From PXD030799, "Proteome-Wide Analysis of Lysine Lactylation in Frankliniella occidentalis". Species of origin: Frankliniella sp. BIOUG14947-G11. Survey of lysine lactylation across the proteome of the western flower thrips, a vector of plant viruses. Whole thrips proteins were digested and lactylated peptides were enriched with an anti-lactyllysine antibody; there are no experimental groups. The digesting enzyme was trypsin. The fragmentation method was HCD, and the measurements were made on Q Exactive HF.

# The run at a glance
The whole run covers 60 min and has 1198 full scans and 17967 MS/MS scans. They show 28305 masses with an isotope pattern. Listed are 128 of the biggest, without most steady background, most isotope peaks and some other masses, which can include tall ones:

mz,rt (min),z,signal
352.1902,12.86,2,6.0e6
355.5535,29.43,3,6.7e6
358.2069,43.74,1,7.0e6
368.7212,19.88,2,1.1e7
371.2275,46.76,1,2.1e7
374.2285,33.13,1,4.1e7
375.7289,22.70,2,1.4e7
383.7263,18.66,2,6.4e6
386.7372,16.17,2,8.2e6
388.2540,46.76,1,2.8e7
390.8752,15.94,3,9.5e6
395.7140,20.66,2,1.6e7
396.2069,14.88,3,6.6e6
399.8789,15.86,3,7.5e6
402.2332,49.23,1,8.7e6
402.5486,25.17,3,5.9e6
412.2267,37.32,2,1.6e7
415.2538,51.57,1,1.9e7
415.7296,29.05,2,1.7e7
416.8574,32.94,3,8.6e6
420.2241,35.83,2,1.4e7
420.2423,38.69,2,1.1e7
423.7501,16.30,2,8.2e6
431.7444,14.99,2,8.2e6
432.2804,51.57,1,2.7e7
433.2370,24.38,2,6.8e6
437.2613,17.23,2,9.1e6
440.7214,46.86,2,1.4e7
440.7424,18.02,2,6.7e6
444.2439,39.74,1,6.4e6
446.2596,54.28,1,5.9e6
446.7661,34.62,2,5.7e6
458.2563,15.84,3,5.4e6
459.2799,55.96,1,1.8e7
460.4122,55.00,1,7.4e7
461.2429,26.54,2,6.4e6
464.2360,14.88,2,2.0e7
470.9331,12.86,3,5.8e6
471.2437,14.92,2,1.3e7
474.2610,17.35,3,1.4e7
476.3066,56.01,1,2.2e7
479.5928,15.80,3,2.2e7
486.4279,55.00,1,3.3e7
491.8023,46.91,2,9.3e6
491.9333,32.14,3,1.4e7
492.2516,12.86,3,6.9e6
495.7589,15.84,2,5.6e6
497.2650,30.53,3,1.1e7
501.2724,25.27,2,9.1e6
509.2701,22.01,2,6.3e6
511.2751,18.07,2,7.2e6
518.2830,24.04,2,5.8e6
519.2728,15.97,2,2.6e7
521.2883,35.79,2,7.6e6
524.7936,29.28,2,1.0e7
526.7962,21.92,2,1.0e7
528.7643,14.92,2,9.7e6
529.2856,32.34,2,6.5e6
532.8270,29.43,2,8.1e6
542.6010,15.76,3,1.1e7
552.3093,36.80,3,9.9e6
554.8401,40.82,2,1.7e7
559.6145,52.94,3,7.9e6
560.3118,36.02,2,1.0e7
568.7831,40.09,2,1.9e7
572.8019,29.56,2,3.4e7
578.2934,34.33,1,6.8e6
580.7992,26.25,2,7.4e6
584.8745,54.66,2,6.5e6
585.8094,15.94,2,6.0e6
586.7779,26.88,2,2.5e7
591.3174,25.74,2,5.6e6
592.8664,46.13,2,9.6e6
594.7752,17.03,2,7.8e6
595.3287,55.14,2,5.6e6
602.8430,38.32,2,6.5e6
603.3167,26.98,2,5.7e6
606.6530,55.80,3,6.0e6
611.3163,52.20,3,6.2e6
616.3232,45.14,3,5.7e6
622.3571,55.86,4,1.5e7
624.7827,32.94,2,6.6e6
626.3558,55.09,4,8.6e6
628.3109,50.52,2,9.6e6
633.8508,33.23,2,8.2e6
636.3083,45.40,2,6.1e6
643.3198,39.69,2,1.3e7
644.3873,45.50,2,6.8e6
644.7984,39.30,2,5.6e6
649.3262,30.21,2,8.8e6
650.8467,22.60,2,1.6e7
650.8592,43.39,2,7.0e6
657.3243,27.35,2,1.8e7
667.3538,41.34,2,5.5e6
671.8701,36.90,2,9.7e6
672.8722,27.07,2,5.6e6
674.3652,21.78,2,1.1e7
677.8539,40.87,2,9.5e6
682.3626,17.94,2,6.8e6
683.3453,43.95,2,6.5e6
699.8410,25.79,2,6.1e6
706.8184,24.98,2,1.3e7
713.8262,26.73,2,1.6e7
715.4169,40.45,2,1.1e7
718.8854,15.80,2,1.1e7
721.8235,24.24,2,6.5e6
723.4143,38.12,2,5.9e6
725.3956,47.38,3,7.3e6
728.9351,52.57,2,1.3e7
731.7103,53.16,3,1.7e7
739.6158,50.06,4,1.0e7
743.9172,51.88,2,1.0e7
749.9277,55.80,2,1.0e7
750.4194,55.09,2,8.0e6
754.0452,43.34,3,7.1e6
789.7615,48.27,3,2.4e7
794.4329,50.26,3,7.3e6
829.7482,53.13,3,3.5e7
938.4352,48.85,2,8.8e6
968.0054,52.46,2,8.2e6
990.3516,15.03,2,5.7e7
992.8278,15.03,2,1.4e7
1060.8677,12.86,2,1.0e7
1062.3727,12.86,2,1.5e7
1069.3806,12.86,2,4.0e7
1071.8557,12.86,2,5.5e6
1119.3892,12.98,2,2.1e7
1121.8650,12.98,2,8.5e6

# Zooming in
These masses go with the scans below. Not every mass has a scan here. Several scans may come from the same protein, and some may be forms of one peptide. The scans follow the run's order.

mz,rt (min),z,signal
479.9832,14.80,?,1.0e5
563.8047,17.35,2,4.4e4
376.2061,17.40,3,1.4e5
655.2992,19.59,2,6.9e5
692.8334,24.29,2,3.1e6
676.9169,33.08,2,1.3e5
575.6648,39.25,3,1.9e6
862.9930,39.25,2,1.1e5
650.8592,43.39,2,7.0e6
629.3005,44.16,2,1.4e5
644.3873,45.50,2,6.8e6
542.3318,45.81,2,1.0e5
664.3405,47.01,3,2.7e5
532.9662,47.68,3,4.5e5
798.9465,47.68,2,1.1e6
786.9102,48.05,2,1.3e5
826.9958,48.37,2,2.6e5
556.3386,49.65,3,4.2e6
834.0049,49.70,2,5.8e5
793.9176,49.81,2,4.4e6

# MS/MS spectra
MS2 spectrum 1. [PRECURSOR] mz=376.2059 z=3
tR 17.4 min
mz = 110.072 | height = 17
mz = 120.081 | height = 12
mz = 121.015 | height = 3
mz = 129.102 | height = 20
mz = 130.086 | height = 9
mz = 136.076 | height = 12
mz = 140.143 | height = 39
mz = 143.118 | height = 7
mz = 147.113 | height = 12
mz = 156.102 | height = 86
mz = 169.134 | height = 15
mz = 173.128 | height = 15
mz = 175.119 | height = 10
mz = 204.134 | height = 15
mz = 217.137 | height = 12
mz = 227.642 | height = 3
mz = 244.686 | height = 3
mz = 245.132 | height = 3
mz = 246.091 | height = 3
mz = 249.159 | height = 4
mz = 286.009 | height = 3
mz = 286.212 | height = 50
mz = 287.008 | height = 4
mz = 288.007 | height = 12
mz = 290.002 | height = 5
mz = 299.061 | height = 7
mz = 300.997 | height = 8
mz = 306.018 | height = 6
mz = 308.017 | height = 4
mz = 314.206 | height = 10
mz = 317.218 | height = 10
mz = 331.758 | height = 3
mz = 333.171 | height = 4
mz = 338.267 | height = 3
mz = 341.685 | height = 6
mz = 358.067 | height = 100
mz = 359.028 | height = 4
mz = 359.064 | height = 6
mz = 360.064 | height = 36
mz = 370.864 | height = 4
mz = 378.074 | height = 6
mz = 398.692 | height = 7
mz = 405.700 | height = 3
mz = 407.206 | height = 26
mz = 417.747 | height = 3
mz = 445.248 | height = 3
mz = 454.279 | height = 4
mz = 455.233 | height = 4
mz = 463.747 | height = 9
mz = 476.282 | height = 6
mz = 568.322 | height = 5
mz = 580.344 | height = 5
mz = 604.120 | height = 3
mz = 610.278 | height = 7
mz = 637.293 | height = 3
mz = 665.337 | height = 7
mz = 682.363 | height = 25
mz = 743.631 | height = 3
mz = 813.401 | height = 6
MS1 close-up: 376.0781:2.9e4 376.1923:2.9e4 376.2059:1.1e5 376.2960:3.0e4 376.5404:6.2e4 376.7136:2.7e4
Peaks accounted for: 286.212 [a2], 407.206 [y7(2+)], 682.363 [y6], 129.102 [y1-18], 110.072 [imm H], 204.134 [y2], 173.128 [a1], 147.113 [y1], 317.218 [y3], 314.206 [b2], 130.086 [y1-17], 463.747 [y8(2+)], 665.337 [y6-17], 398.692 [y7-17(2+)], 813.401 [y7], 341.685 [y6(2+)], 568.322 [y5], 454.279 [y4], 333.171 [y6-17(2+)], 455.233 [y8-17(2+)], 227.642 [y4(2+)], 405.700 [b6(2+)], 445.248 [b3]
Putative peptide: K[Lactyl]LMNNHLGK (high)

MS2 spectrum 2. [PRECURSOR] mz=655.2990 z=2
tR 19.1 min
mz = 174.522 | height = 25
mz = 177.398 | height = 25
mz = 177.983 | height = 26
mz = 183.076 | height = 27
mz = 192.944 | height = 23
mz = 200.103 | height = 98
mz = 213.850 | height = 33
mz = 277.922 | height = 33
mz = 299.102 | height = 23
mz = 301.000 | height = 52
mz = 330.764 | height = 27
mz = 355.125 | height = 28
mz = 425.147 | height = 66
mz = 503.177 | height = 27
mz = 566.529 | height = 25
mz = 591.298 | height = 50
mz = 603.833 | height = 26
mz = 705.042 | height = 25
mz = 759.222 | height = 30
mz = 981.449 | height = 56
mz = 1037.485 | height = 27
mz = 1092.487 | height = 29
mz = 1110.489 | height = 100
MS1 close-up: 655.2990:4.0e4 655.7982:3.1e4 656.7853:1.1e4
Peaks accounted for: 1110.489 [y8], 200.103 [b2], 981.449 [y7], 591.298 [y4], 1092.487 [y8-18], 183.076 [b2-17]
Putative peptide: AQENFEK[Carboxymethyl]EEK (very low)

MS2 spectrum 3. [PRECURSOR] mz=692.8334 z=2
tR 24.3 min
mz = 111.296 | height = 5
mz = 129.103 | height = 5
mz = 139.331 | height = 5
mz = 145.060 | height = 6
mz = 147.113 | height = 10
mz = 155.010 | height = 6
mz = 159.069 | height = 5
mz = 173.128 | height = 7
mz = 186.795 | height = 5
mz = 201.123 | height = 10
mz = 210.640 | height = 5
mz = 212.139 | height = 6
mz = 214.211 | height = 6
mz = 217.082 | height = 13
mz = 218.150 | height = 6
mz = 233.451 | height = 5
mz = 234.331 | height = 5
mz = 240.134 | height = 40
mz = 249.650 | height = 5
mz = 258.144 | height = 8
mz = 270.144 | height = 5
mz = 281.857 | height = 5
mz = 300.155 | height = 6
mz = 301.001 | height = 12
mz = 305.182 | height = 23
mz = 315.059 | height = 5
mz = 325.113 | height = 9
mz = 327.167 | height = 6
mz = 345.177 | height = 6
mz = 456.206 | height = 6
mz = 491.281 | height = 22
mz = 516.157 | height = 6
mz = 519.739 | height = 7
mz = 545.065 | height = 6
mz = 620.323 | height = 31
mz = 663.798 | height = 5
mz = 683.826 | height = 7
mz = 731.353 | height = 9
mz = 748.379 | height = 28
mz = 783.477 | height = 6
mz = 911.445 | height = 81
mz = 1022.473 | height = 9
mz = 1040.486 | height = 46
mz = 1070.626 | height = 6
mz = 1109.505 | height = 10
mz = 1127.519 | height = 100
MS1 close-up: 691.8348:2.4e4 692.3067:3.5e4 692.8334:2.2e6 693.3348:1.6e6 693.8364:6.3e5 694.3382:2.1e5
Peaks accounted for: 1127.519 [y9], 911.445 [y7], 1040.486 [y8], 240.134 [b3-18], 620.323 [y5], 748.379 [y6], 305.182 [y3], 491.281 [y4], 217.082 [SE internal], 201.123 [y2-17], 1109.505 [y9-18], 147.113 [y1], 1022.473 [y8-18], 731.353 [y6-17], 258.144 [b3], 683.826 [precursor-18(2+)], 145.060 [b2], 218.150 [y2], 327.167 [b4-18], 345.177 [b4], 456.206 [b5-18], 129.103 [y1-18]
Putative peptide: GSLSEYQEK[Carboxymethyl]SAK (moderate)

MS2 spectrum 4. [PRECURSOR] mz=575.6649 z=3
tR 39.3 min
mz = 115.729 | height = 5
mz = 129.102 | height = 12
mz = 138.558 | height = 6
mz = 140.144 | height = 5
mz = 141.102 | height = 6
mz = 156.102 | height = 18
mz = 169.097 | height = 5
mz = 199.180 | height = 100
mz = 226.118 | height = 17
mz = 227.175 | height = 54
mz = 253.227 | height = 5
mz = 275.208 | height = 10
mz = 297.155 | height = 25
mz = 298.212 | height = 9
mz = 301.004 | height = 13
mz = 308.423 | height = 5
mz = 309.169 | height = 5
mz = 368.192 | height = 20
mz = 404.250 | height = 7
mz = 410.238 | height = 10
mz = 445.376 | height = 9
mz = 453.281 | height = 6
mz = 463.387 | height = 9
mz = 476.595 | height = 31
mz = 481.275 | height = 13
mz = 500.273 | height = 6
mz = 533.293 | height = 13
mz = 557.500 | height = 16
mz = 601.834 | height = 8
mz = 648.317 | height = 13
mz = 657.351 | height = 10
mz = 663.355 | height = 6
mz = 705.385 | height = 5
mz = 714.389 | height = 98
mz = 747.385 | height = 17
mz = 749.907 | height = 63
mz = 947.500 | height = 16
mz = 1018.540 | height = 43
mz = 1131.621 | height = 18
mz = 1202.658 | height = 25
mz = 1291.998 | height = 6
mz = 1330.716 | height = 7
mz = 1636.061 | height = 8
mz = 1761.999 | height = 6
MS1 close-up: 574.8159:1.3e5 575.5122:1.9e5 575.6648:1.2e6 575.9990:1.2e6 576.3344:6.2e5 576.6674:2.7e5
Peaks accounted for: 199.180 [a2], 714.389 [y12(2+)], 749.907 [y13(2+)], 227.175 [b2], 1018.540 [y8], 476.595 [y12(3+)], 1202.658 [y10], 297.155 [APQ internal], 368.192 [APQA internal], 1131.621 [y9], 747.385 [y6], 226.118 [PQ internal], 947.500 [y7], 481.275 [PQAIA internal], 533.293 [y4], 648.317 [y5], 129.102 [y1-18], 275.208 [y2], 657.351 [y11-17(2+)], 410.238 [IAPQ internal], 298.212 [b3], 601.834 [y10(2+)], 404.250 [y3], 1330.716 [y11], 141.102 [AP-28 internal], 500.273 [y13(3+)], 705.385 [y12-18(2+)], 169.097 [AP internal]
Putative peptide: IIAPQAIAK[Lactyl]VDEEKK (high)

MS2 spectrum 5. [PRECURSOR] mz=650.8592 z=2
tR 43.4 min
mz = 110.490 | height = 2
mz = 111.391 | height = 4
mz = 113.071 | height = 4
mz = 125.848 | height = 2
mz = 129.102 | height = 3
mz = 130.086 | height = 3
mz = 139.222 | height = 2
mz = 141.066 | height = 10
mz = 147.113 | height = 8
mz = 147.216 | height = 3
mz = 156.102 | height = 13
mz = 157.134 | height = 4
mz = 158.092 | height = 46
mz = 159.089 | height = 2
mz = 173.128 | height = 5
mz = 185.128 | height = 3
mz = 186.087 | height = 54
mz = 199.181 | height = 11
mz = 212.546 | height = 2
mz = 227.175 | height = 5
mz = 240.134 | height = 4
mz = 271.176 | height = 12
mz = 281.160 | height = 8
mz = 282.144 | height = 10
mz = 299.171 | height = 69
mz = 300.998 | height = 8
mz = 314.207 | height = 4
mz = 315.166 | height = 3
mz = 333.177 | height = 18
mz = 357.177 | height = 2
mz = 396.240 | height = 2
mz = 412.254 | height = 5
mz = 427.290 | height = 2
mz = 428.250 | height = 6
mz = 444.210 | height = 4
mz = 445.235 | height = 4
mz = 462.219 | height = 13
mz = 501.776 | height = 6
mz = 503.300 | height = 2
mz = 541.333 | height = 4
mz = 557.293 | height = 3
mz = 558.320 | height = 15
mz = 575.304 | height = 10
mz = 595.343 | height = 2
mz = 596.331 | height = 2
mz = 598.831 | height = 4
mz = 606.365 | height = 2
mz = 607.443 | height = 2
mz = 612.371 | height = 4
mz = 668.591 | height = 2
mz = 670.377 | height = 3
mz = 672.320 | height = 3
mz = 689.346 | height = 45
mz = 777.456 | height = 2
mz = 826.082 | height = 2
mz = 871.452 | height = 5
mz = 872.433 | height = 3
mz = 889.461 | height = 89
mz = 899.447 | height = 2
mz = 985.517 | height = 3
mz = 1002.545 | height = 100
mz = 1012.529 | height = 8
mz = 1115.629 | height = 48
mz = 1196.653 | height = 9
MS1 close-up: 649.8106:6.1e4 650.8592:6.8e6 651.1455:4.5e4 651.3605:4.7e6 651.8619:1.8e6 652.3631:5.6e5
Peaks accounted for: 1002.545 [y8], 889.461 [y7], 299.171 [b3], 186.087 [b2], 1115.629 [y9], 158.092 [a2], 689.346 [y6], 333.177 [y3], 558.320 [y9(2+)], 462.219 [y4], 271.176 [a3], 199.181 [LL-28 internal], 282.144 [b3-17], 575.304 [y5], 147.113 [y1], 281.160 [b3-18], 501.776 [y8(2+)], 428.250 [LK[Lactyl]N internal], 412.254 [b4], 227.175 [LL internal], 871.452 [y7-18], 314.207 [LK[Lactyl] internal], 444.210 [y4-18], 445.235 [y7(2+)], 541.333 [LLK[Lactyl]N internal], 612.371 [b5], 157.134 [AL-28 internal], 672.320 [y6-17], 129.102 [y1-18], 130.086 [y1-17], 557.293 [y5-18], 315.166 [y3-18], 872.433 [y7-17], 185.128 [AL internal], 985.517 [y8-17], 357.177 [NLE internal], 427.290 [LLK[Lactyl] internal], 595.343 [b5-17]
Putative peptide: NALLK[Lactyl]NLEGEK (high)

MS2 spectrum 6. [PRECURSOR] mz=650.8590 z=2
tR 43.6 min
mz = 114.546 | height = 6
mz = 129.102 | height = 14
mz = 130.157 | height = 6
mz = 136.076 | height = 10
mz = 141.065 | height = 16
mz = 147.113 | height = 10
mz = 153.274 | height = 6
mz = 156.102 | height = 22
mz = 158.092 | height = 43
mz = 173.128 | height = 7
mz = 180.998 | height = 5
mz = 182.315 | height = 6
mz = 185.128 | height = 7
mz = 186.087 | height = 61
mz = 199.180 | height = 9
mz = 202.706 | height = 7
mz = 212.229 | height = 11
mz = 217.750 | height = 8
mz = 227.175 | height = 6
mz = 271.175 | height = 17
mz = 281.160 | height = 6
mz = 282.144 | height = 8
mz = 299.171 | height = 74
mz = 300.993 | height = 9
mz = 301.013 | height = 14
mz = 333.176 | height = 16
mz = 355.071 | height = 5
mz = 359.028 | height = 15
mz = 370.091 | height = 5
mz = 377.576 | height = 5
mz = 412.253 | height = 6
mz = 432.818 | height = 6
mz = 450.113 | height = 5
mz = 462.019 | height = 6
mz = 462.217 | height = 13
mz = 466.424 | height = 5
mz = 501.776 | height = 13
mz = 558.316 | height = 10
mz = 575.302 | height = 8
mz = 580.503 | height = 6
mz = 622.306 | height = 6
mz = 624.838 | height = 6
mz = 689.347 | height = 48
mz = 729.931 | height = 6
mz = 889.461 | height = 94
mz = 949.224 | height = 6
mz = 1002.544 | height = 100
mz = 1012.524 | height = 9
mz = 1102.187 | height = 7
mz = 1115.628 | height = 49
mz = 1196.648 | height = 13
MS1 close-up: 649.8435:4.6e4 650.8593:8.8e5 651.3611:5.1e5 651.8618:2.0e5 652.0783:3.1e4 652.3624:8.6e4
Same precursor as scan 5 and at about the same time. The peaks in common include that scan's y4, y5, y6, y7, y8, y8(2+), y9 and y9(2+).
Peaks accounted for: 1002.544 [y8], 889.461 [y7], 299.171 [b3], 186.087 [b2], 1115.628 [y9], 689.347 [y6], 158.092 [a2], 271.175 [a3], 333.176 [y3], 129.102 [y1-18], 501.776 [y8(2+)], 462.217 [y4], 558.316 [y9(2+)], 147.113 [y1], 199.180 [LL-28 internal], 575.302 [y5], 282.144 [b3-17], 185.128 [AL internal], 227.175 [LL internal], 412.253 [b4], 281.160 [b3-18]
Putative peptide: NALLK[Lactyl]NLEGEK (high)

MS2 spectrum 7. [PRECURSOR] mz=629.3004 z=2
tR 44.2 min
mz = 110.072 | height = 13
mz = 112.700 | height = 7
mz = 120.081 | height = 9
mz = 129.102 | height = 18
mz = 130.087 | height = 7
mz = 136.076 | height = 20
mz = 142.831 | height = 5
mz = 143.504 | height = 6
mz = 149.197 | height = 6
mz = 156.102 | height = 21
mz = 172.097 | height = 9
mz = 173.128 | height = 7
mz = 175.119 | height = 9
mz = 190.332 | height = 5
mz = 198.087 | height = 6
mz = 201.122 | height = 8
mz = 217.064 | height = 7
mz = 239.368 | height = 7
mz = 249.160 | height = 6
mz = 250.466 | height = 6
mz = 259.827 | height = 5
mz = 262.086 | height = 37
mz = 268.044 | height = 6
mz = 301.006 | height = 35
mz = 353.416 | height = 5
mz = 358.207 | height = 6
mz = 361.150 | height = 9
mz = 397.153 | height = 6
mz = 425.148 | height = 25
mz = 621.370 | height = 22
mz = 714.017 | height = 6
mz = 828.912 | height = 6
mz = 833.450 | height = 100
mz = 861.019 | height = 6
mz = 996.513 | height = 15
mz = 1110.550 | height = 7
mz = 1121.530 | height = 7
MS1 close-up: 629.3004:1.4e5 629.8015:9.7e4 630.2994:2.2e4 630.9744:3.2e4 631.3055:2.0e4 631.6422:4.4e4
Peaks accounted for: 833.450 [y6], 262.086 [b2], 425.148 [b3], 621.370 [y4], 136.076 [imm Y], 996.513 [y7], 120.081 [imm F], 175.119 [y1], 361.150 [b3-64], 1110.550 [y8], 198.087 [b2-64], 397.153 [a3]
Putative peptide: M[Oxidation]NYPDFK[Carboxymethyl]LR (moderate)

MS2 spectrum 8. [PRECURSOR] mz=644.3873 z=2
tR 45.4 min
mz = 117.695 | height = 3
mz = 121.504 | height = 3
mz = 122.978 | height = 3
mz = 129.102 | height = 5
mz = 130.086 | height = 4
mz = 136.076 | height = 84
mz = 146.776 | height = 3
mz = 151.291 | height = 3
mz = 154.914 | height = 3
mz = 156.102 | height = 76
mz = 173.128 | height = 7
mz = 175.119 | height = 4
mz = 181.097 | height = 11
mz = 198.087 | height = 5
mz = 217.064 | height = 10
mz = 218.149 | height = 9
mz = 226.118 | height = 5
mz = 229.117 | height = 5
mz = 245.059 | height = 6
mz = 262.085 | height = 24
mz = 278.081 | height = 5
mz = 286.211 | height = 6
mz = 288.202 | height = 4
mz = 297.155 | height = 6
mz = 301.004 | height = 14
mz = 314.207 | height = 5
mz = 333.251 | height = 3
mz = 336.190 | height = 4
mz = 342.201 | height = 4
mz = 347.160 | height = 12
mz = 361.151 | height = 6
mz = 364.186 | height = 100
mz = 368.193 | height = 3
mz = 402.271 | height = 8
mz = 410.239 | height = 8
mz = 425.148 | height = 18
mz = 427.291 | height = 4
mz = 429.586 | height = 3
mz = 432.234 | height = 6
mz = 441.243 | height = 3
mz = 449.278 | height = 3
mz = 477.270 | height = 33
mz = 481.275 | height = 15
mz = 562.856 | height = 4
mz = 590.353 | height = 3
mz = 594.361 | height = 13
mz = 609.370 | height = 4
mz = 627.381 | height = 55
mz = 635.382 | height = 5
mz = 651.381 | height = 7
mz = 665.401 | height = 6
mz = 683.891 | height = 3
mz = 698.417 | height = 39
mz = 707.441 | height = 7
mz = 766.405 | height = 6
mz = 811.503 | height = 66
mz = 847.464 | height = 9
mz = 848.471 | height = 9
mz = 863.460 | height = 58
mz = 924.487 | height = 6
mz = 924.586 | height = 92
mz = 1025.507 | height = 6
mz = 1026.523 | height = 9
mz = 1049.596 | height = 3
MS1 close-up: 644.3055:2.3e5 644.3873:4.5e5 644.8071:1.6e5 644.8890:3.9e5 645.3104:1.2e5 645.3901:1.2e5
Peaks accounted for: 364.186 [b2], 924.586 [y9], 136.076 [imm Y], 811.503 [y8], 627.381 [y6], 698.417 [y7], 477.270 [b3], 481.275 [PQAIA internal], 347.160 [b2-17], 218.149 [y2], 402.271 [y4], 410.239 [IAPQ internal], 297.155 [APQ internal], 314.207 [y3-17], 226.118 [PQ internal], 129.102 [y1-18], 635.382 [precursor-18(2+)], 562.856 [y10(2+)], 130.086 [y1-17], 336.190 [a2], 427.291 [K[Lactyl]II internal], 449.278 [a3], 590.353 [b4], 368.193 [APQA internal]
Putative peptide: YK[Lactyl]IIAPQAIAK (moderate)

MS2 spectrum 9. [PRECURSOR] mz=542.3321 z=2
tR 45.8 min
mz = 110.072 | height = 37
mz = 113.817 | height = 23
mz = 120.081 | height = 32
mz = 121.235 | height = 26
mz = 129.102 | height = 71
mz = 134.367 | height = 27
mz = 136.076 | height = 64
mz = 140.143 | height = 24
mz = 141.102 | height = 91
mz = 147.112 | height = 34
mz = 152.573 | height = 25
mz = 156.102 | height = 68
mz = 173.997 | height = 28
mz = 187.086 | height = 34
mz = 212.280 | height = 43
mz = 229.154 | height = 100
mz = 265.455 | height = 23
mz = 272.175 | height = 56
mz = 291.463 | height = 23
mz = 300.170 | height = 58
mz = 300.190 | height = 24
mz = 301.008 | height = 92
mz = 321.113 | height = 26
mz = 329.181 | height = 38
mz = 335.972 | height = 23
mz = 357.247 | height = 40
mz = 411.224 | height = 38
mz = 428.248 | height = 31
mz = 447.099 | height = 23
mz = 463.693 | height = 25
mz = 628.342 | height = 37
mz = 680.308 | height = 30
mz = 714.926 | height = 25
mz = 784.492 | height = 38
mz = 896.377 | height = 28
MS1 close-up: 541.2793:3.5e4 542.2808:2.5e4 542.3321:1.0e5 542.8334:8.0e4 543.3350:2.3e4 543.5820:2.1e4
Peaks accounted for: 229.154 [y2], 300.170 [b2], 272.175 [a2], 357.247 [y3], 784.492 [y6], 628.342 [b4], 428.248 [QK[Lactyl]V internal]
Putative peptide: LWQK[Lactyl]VKPL (high)

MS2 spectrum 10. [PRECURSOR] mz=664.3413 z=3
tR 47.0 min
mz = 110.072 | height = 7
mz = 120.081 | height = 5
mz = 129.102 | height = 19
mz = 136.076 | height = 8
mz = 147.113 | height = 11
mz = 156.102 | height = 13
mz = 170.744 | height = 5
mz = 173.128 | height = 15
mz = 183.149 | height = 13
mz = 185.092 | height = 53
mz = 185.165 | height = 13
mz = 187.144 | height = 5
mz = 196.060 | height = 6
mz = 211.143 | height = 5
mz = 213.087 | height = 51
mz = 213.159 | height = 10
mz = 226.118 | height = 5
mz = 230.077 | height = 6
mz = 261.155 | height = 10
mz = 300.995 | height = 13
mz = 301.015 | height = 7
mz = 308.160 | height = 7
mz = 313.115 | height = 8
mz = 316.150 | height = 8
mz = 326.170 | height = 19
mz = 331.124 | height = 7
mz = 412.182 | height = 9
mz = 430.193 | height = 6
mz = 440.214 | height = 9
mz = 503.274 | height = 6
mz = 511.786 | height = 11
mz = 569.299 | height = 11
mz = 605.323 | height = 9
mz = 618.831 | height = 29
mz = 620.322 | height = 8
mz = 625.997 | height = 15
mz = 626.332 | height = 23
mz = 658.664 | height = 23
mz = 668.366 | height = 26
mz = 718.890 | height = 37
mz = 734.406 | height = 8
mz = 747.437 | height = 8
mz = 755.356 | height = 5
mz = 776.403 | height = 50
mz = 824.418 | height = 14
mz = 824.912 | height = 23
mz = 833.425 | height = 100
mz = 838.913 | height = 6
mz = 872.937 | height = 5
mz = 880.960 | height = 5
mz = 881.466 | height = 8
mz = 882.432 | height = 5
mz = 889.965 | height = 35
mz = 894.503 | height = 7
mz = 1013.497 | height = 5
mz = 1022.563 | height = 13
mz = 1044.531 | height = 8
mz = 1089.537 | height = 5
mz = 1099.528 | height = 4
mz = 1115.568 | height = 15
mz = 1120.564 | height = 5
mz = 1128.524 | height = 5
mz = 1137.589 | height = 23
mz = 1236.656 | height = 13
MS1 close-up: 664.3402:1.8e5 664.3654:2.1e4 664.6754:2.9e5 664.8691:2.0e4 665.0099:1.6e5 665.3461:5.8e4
Peaks accounted for: 833.425 [y14(2+)], 185.092 [a2], 213.087 [b2], 776.403 [y13(2+)], 718.890 [y12(2+)], 889.965 [y15(2+)], 618.831 [y10(2+)], 668.366 [y11(2+)], 1137.589 [y9], 626.332 [y16(3+) isotope], 658.664 [precursor-17(3+)], 824.912 [y14-17(2+)], 326.170 [b3], 129.102 [y1-18], 625.997 [y16(3+)], 824.418 [y14-18(2+)], 1236.656 [y10], 183.149 [PL-28 internal], 1022.563 [y8], 569.299 [y9(2+)], 147.113 [y1], 511.786 [y8(2+)], 261.155 [y2], 440.214 [b4], 881.466 [y15-18(2+) isotope], 316.150 [DTV internal], 313.115 [NDT-18 internal], 747.437 [y6], 894.503 [y7], 331.124 [NDT internal], 308.160 [b3-18], 430.193 [NDTV internal], 503.274 [y8-17(2+)], 230.077 [ND internal], 1120.564 [y9-17], 211.143 [PL internal], 755.356 [b7], 880.960 [y15-18(2+)], 120.081 [imm F]
Putative peptide: DPLNDTVVDQFK[hydroxyisobutyryl]KGSNK (low); DPLNDTVVDQFKK[hydroxyisobutyryl]GSNK (low)

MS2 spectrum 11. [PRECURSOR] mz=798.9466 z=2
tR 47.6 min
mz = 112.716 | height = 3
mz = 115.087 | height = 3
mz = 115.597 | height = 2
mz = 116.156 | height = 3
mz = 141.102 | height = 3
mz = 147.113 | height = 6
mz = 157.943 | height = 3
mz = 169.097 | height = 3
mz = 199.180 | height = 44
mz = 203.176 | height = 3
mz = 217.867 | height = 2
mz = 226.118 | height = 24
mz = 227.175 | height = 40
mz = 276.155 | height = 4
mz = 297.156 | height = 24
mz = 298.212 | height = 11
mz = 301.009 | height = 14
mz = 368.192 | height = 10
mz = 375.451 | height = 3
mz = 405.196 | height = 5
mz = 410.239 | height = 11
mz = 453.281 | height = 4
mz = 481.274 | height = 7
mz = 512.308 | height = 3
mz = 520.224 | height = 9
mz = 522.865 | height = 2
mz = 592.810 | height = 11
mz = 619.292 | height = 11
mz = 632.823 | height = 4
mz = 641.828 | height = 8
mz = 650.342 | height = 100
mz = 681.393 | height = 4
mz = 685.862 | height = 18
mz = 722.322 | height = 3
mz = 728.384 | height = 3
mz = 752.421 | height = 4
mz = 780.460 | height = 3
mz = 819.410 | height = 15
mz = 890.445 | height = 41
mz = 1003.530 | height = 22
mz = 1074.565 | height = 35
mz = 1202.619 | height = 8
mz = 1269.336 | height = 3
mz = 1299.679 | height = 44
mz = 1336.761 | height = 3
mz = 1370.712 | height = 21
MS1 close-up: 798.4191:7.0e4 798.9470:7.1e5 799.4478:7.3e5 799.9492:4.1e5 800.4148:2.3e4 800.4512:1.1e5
Against scan 4, this peptide measures about 128.09 Da lighter. Shared peaks include scan 4's b2 and b3. Moved by the same mass: that scan's y2 to 147.113 (y1 here), y3 to 276.155 (y2 here), y4 to 405.196 (y3 here), y5 to 520.224 (y4 here), y6 to 619.292 (y5 here).
Peaks accounted for: 650.342 [y11(2+)], 199.180 [a2], 1299.679 [y11], 890.445 [y7], 227.175 [b2], 1074.565 [y9], 297.156 [APQ internal], 226.118 [PQ internal], 1003.530 [y8], 1370.712 [y12], 685.862 [y12(2+)], 819.410 [y6], 410.239 [IAPQ internal], 592.810 [y10-18(2+)], 619.292 [y5], 298.212 [b3], 368.192 [APQA internal], 520.224 [y4], 1202.619 [y10], 641.828 [y11-17(2+)], 481.274 [PQAIA internal], 147.113 [y1], 405.196 [y3], 681.393 [PQAIAK[Lactyl] internal], 276.155 [y2], 169.097 [AP internal], 141.102 [AP-28 internal]
Putative peptide: IIAPQAIAK[Lactyl]VDEEK (high)

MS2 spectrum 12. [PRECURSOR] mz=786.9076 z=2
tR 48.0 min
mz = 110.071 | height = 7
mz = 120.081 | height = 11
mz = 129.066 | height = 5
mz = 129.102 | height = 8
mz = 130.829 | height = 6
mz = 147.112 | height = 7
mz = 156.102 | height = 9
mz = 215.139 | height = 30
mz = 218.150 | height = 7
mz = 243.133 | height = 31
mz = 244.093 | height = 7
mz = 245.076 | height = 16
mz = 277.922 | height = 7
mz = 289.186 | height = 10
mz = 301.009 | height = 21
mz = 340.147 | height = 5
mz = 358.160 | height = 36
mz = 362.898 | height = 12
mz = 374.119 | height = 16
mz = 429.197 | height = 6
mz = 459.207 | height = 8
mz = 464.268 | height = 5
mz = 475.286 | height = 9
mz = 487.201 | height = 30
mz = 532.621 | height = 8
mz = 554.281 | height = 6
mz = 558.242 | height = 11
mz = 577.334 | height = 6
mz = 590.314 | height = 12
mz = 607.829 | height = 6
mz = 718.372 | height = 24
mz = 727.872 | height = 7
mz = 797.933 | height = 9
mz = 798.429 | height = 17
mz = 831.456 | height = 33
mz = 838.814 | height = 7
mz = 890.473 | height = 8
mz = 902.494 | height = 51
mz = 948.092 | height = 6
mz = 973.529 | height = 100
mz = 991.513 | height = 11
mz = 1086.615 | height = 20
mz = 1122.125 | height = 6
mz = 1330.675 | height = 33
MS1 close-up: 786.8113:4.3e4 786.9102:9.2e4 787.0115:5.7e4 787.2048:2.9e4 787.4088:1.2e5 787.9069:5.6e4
Peaks accounted for: 973.529 [y9], 902.494 [y8], 358.160 [b3], 831.456 [y7], 1330.675 [y12], 243.133 [b2], 215.139 [a2], 487.201 [b4], 718.372 [y6], 1086.615 [y10], 245.076 [ED internal], 374.119 [EDE internal], 590.314 [y5], 289.186 [y3], 475.286 [y4], 129.102 [y1-18], 459.207 [a4], 218.150 [y2], 147.112 [y1], 244.093 [QD internal], 429.197 [DEIA internal], 340.147 [b3-18]
Putative peptide: IEDEIAALQDK[Carboxymethyl]AAK (moderate)

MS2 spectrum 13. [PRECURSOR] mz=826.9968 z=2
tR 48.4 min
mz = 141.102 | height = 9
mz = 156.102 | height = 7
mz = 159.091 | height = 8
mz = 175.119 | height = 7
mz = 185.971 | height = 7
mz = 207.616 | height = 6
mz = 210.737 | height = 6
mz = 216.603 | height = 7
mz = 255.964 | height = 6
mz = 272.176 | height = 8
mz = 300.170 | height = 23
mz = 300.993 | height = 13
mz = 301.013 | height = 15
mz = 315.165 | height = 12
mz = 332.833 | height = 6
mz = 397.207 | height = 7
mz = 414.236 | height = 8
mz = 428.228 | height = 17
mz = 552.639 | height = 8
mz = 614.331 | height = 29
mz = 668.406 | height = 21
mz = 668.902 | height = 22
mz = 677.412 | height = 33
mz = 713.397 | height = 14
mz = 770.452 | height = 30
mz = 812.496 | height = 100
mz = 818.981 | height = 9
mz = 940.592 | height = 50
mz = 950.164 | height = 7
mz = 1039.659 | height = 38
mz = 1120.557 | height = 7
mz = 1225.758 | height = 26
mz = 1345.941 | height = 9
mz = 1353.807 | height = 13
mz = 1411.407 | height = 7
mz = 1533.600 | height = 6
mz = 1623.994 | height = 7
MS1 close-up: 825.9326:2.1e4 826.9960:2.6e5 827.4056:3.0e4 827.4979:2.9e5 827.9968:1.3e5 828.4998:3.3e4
Peaks accounted for: 812.496 [y7], 940.592 [y8], 1039.659 [y9], 677.412 [y11(2+)], 770.452 [y12(2+)], 614.331 [b4], 1225.758 [y10], 300.170 [b2], 668.902 [y11-17(2+)], 668.406 [y11-18(2+)], 428.228 [b3], 713.397 [b5], 1353.807 [y11], 315.165 [QK[Carboxymethyl] internal], 272.176 [a2], 414.236 [QK[Carboxymethyl]V internal], 159.091 [imm W], 175.119 [y1]
Putative peptide: LWQK[Carboxymethyl]VKPLLNVTR (moderate)

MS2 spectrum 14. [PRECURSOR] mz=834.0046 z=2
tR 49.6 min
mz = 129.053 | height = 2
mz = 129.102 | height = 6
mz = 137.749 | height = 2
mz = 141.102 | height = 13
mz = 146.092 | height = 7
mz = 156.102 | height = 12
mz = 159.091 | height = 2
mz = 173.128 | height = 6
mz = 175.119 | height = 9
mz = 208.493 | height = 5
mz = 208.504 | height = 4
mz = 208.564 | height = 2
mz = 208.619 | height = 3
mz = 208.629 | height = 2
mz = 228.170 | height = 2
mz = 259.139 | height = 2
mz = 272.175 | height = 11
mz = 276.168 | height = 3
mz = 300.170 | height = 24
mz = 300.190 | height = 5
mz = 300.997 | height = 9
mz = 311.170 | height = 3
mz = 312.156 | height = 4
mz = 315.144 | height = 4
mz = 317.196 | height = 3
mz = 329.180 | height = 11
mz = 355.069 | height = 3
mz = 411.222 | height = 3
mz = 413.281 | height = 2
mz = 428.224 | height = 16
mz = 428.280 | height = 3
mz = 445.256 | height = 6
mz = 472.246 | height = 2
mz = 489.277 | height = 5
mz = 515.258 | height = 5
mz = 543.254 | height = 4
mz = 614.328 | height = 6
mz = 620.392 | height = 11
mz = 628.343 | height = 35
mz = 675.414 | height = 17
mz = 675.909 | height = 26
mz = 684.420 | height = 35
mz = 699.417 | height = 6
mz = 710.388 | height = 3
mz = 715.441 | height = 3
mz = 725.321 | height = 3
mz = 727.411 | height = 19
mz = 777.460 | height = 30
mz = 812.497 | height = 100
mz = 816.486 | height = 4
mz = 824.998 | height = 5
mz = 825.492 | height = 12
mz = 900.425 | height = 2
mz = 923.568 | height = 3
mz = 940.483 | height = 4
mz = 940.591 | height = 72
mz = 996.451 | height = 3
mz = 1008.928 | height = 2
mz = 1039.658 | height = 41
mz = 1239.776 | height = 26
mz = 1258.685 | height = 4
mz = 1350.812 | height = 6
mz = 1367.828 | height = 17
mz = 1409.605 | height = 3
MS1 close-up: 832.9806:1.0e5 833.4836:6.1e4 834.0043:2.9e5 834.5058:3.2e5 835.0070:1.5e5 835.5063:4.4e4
Against scan 9, the neutral mass is about 583.35 Da heavier. Recurring here: scan 9's b2 and b4. Moved by the same mass: that scan's y2 to 812.497 (y7 here), y3 to 940.591 (y8 here), y6 to 1367.828 (y11 here).
Peaks accounted for: 812.497 [y7], 940.591 [y8], 1039.658 [y9], 684.420 [y11(2+)], 628.343 [b4], 777.460 [y12(2+)], 675.909 [y11-17(2+)], 1239.776 [y10], 300.170 [b2], 727.411 [b5], 675.414 [y11-18(2+)], 1367.828 [y11], 428.224 [b3], 825.492 [precursor-17(2+)], 272.175 [a2], 620.392 [y10(2+)], 329.180 [QK[Lactyl] internal], 175.119 [y1], 614.328 [WQK[Lactyl]V internal], 699.417 [a5], 1350.812 [y11-17], 489.277 [y4], 515.258 [WQK[Lactyl] internal], 824.998 [precursor-18(2+)], 300.190 [K[Lactyl]V internal], 315.144 [WQ internal], 923.568 [y8-17], 276.168 [y2], 715.441 [y6], 710.388 [b5-17], 159.091 [imm W], 472.246 [y4-17], 228.170 [VK internal], 259.139 [y2-17]
Putative peptide: LWQK[Lactyl]VKPLLNVTR (high)

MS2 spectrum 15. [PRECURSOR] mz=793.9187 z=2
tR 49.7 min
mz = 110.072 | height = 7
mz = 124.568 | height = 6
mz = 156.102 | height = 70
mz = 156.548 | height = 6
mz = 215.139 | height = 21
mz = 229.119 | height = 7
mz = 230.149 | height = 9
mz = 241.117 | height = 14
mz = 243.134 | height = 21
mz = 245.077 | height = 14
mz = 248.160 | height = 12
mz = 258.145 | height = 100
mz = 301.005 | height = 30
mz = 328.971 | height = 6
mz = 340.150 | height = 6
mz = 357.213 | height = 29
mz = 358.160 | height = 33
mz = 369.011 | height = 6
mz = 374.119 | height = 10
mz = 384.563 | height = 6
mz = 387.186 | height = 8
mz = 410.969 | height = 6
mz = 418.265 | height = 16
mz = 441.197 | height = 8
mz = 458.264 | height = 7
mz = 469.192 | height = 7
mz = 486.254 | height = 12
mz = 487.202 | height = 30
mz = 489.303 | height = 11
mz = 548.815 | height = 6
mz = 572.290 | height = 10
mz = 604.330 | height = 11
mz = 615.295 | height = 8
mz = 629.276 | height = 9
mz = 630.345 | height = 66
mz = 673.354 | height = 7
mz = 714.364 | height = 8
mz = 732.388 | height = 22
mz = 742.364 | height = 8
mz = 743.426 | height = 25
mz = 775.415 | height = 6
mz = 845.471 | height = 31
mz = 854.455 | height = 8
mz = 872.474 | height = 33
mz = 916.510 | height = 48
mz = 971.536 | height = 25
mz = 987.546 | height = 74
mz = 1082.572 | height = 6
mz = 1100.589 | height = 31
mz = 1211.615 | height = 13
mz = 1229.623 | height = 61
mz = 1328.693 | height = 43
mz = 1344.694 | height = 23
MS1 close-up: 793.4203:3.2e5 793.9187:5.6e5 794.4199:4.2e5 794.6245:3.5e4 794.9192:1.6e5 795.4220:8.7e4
Peaks accounted for: 987.546 [y9], 916.510 [y8], 358.160 [b3], 845.471 [y7], 487.202 [b4], 1344.694 [y12], 732.388 [y6], 243.134 [b2], 215.139 [a2], 604.330 [y5], 489.303 [y4], 374.119 [EDE internal], 742.364 [b7], 387.186 [DK[Lactyl]A internal], 714.364 [a7], 469.192 [b4-18], 340.150 [b3-18]
Putative peptide: IEDEIAALQDK[Lactyl]AAK (moderate); IEDEIAALQDKAAK[Lactyl] (very low)

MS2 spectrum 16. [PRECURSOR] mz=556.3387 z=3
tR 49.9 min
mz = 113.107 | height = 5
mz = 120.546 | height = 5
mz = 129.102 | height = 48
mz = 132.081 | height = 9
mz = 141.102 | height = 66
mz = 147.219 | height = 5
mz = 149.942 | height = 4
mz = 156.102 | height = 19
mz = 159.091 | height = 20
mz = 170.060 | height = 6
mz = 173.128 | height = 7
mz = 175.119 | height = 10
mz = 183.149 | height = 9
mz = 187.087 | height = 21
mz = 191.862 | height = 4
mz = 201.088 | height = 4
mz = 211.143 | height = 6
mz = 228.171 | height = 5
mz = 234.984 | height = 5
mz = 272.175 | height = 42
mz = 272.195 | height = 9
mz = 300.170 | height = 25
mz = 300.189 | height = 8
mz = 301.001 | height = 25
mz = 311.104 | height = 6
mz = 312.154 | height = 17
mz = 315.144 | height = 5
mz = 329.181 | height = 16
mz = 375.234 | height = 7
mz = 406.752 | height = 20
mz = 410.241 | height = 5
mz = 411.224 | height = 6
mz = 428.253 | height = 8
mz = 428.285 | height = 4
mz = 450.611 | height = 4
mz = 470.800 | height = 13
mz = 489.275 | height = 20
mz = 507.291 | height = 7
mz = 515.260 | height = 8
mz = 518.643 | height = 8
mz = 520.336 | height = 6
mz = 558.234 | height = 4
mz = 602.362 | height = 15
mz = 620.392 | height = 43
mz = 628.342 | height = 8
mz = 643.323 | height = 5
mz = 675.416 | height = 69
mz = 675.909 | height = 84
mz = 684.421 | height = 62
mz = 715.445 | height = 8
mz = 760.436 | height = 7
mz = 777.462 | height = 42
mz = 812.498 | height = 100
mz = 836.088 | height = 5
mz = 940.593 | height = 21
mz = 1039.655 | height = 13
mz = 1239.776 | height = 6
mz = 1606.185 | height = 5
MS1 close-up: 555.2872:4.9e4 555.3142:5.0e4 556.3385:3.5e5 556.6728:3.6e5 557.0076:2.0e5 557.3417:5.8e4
The same neutral mass as scan 14, at another charge and at about the same time. Recurring here: scan 14's y6, y7, y8, y9, y10, y10(2+), y11(2+) and y12(2+).
Peaks accounted for: 812.498 [y7], 675.909 [y11-17(2+)], 675.416 [y11-18(2+)], 684.421 [y11(2+)], 620.392 [y10(2+)], 777.462 [y12(2+)], 272.175 [a2], 300.170 [b2], 940.593 [y8], 159.091 [imm W], 406.752 [y7(2+)], 489.275 [y4], 329.181 [QK[Lactyl] internal], 602.362 [y5], 470.800 [y8(2+)], 1039.655 [y9], 175.119 [y1], 272.195 [K[Lactyl]V-28 internal], 183.149 [PL-28 internal], 628.342 [b4], 428.253 [b6(2+)], 300.189 [K[Lactyl]V internal], 515.260 [WQK[Lactyl] internal], 715.445 [y6], 518.643 [y12(3+)], 375.234 [y3], 1239.776 [y10], 211.143 [PL internal], 520.336 [y9(2+)], 228.171 [VK internal], 315.144 [WQ internal], 428.285 [K[Lactyl]VK internal]
Putative peptide: LWQK[Lactyl]VKPLLNVTR (high)

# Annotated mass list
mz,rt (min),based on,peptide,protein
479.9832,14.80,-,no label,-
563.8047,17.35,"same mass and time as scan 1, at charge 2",K[Lactyl]LMNNHLGK,"Myosin heavy chain, muscle isoform X3 (A0A9C6X1S5)"
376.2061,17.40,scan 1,K[Lactyl]LMNNHLGK,"Myosin heavy chain, muscle isoform X3 (A0A9C6X1S5)"
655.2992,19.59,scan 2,AQENFEK[Carboxymethyl]EEK (only a guess),"Myosin heavy chain, muscle isoform X3 (A0A9C6X1S5), if the peptide is right"
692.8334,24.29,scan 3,GSLSEYQEK[Carboxymethyl]SAK (uncertain),"Myosin heavy chain, muscle isoform X3 (A0A9C6X1S5), if the peptide is right"
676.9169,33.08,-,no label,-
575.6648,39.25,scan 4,IIAPQAIAK[Lactyl]VDEEKK,"Myosin heavy chain, muscle isoform X3 (A0A9C6X1S5)"
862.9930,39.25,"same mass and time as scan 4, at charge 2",IIAPQAIAK[Lactyl]VDEEKK,"Myosin heavy chain, muscle isoform X3 (A0A9C6X1S5)"
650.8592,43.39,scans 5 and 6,NALLK[Lactyl]NLEGEK,"Myosin heavy chain, muscle isoform X3 (A0A9C6X1S5)"
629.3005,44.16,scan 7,M[Oxidation]NYPDFK[Carboxymethyl]LR (uncertain),"Myosin heavy chain, muscle isoform X3 (A0A9C6X1S5), if the peptide is right"
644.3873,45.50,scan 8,YK[Lactyl]IIAPQAIAK (uncertain),"Myosin heavy chain, muscle isoform X3 (A0A9C6X1S5), if the peptide is right"
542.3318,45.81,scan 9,LWQK[Lactyl]VKPL,"Myosin heavy chain, muscle isoform X3 (A0A9C6X1S5)"
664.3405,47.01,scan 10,DPLNDTVVDQFK[hydroxyisobutyryl]KGSNK (site uncertain),"Myosin heavy chain, muscle isoform X3 (A0A9C6X1S5)"
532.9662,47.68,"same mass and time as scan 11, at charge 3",IIAPQAIAK[Lactyl]VDEEK,"Myosin heavy chain, muscle isoform X3 (A0A9C6X1S5)"
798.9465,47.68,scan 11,IIAPQAIAK[Lactyl]VDEEK,"Myosin heavy chain, muscle isoform X3 (A0A9C6X1S5)"
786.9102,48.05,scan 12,IEDEIAALQDK[Carboxymethyl]AAK (uncertain),"Myosin heavy chain, muscle isoform X3 (A0A9C6X1S5), if the peptide is right"
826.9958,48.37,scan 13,LWQK[Carboxymethyl]VKPLLNVTR (uncertain),"Myosin heavy chain, muscle isoform X3 (A0A9C6X1S5), if the peptide is right"
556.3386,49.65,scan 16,LWQK[Lactyl]VKPLLNVTR,"Myosin heavy chain, muscle isoform X3 (A0A9C6X1S5)"
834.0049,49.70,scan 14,LWQK[Lactyl]VKPLLNVTR,"Myosin heavy chain, muscle isoform X3 (A0A9C6X1S5)"
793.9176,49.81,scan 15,IEDEIAALQDK[Lactyl]AAK (site uncertain),"Myosin heavy chain, muscle isoform X3 (A0A9C6X1S5)"

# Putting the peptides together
- Scans 1, 4, 5, 6, 9, 10, 11, 14, 15 and 16: 8 peptides of Myosin heavy chain, muscle isoform X3 (LOC113201709, A0A9C6X1S5, Frankliniella occidentalis). These scans cover residues 553-561, 602-618, 732-746, 838-864 and 891-901 of its 1968 residues. Scans 2, 3, 7, 8, 12 and 13 may belong here too.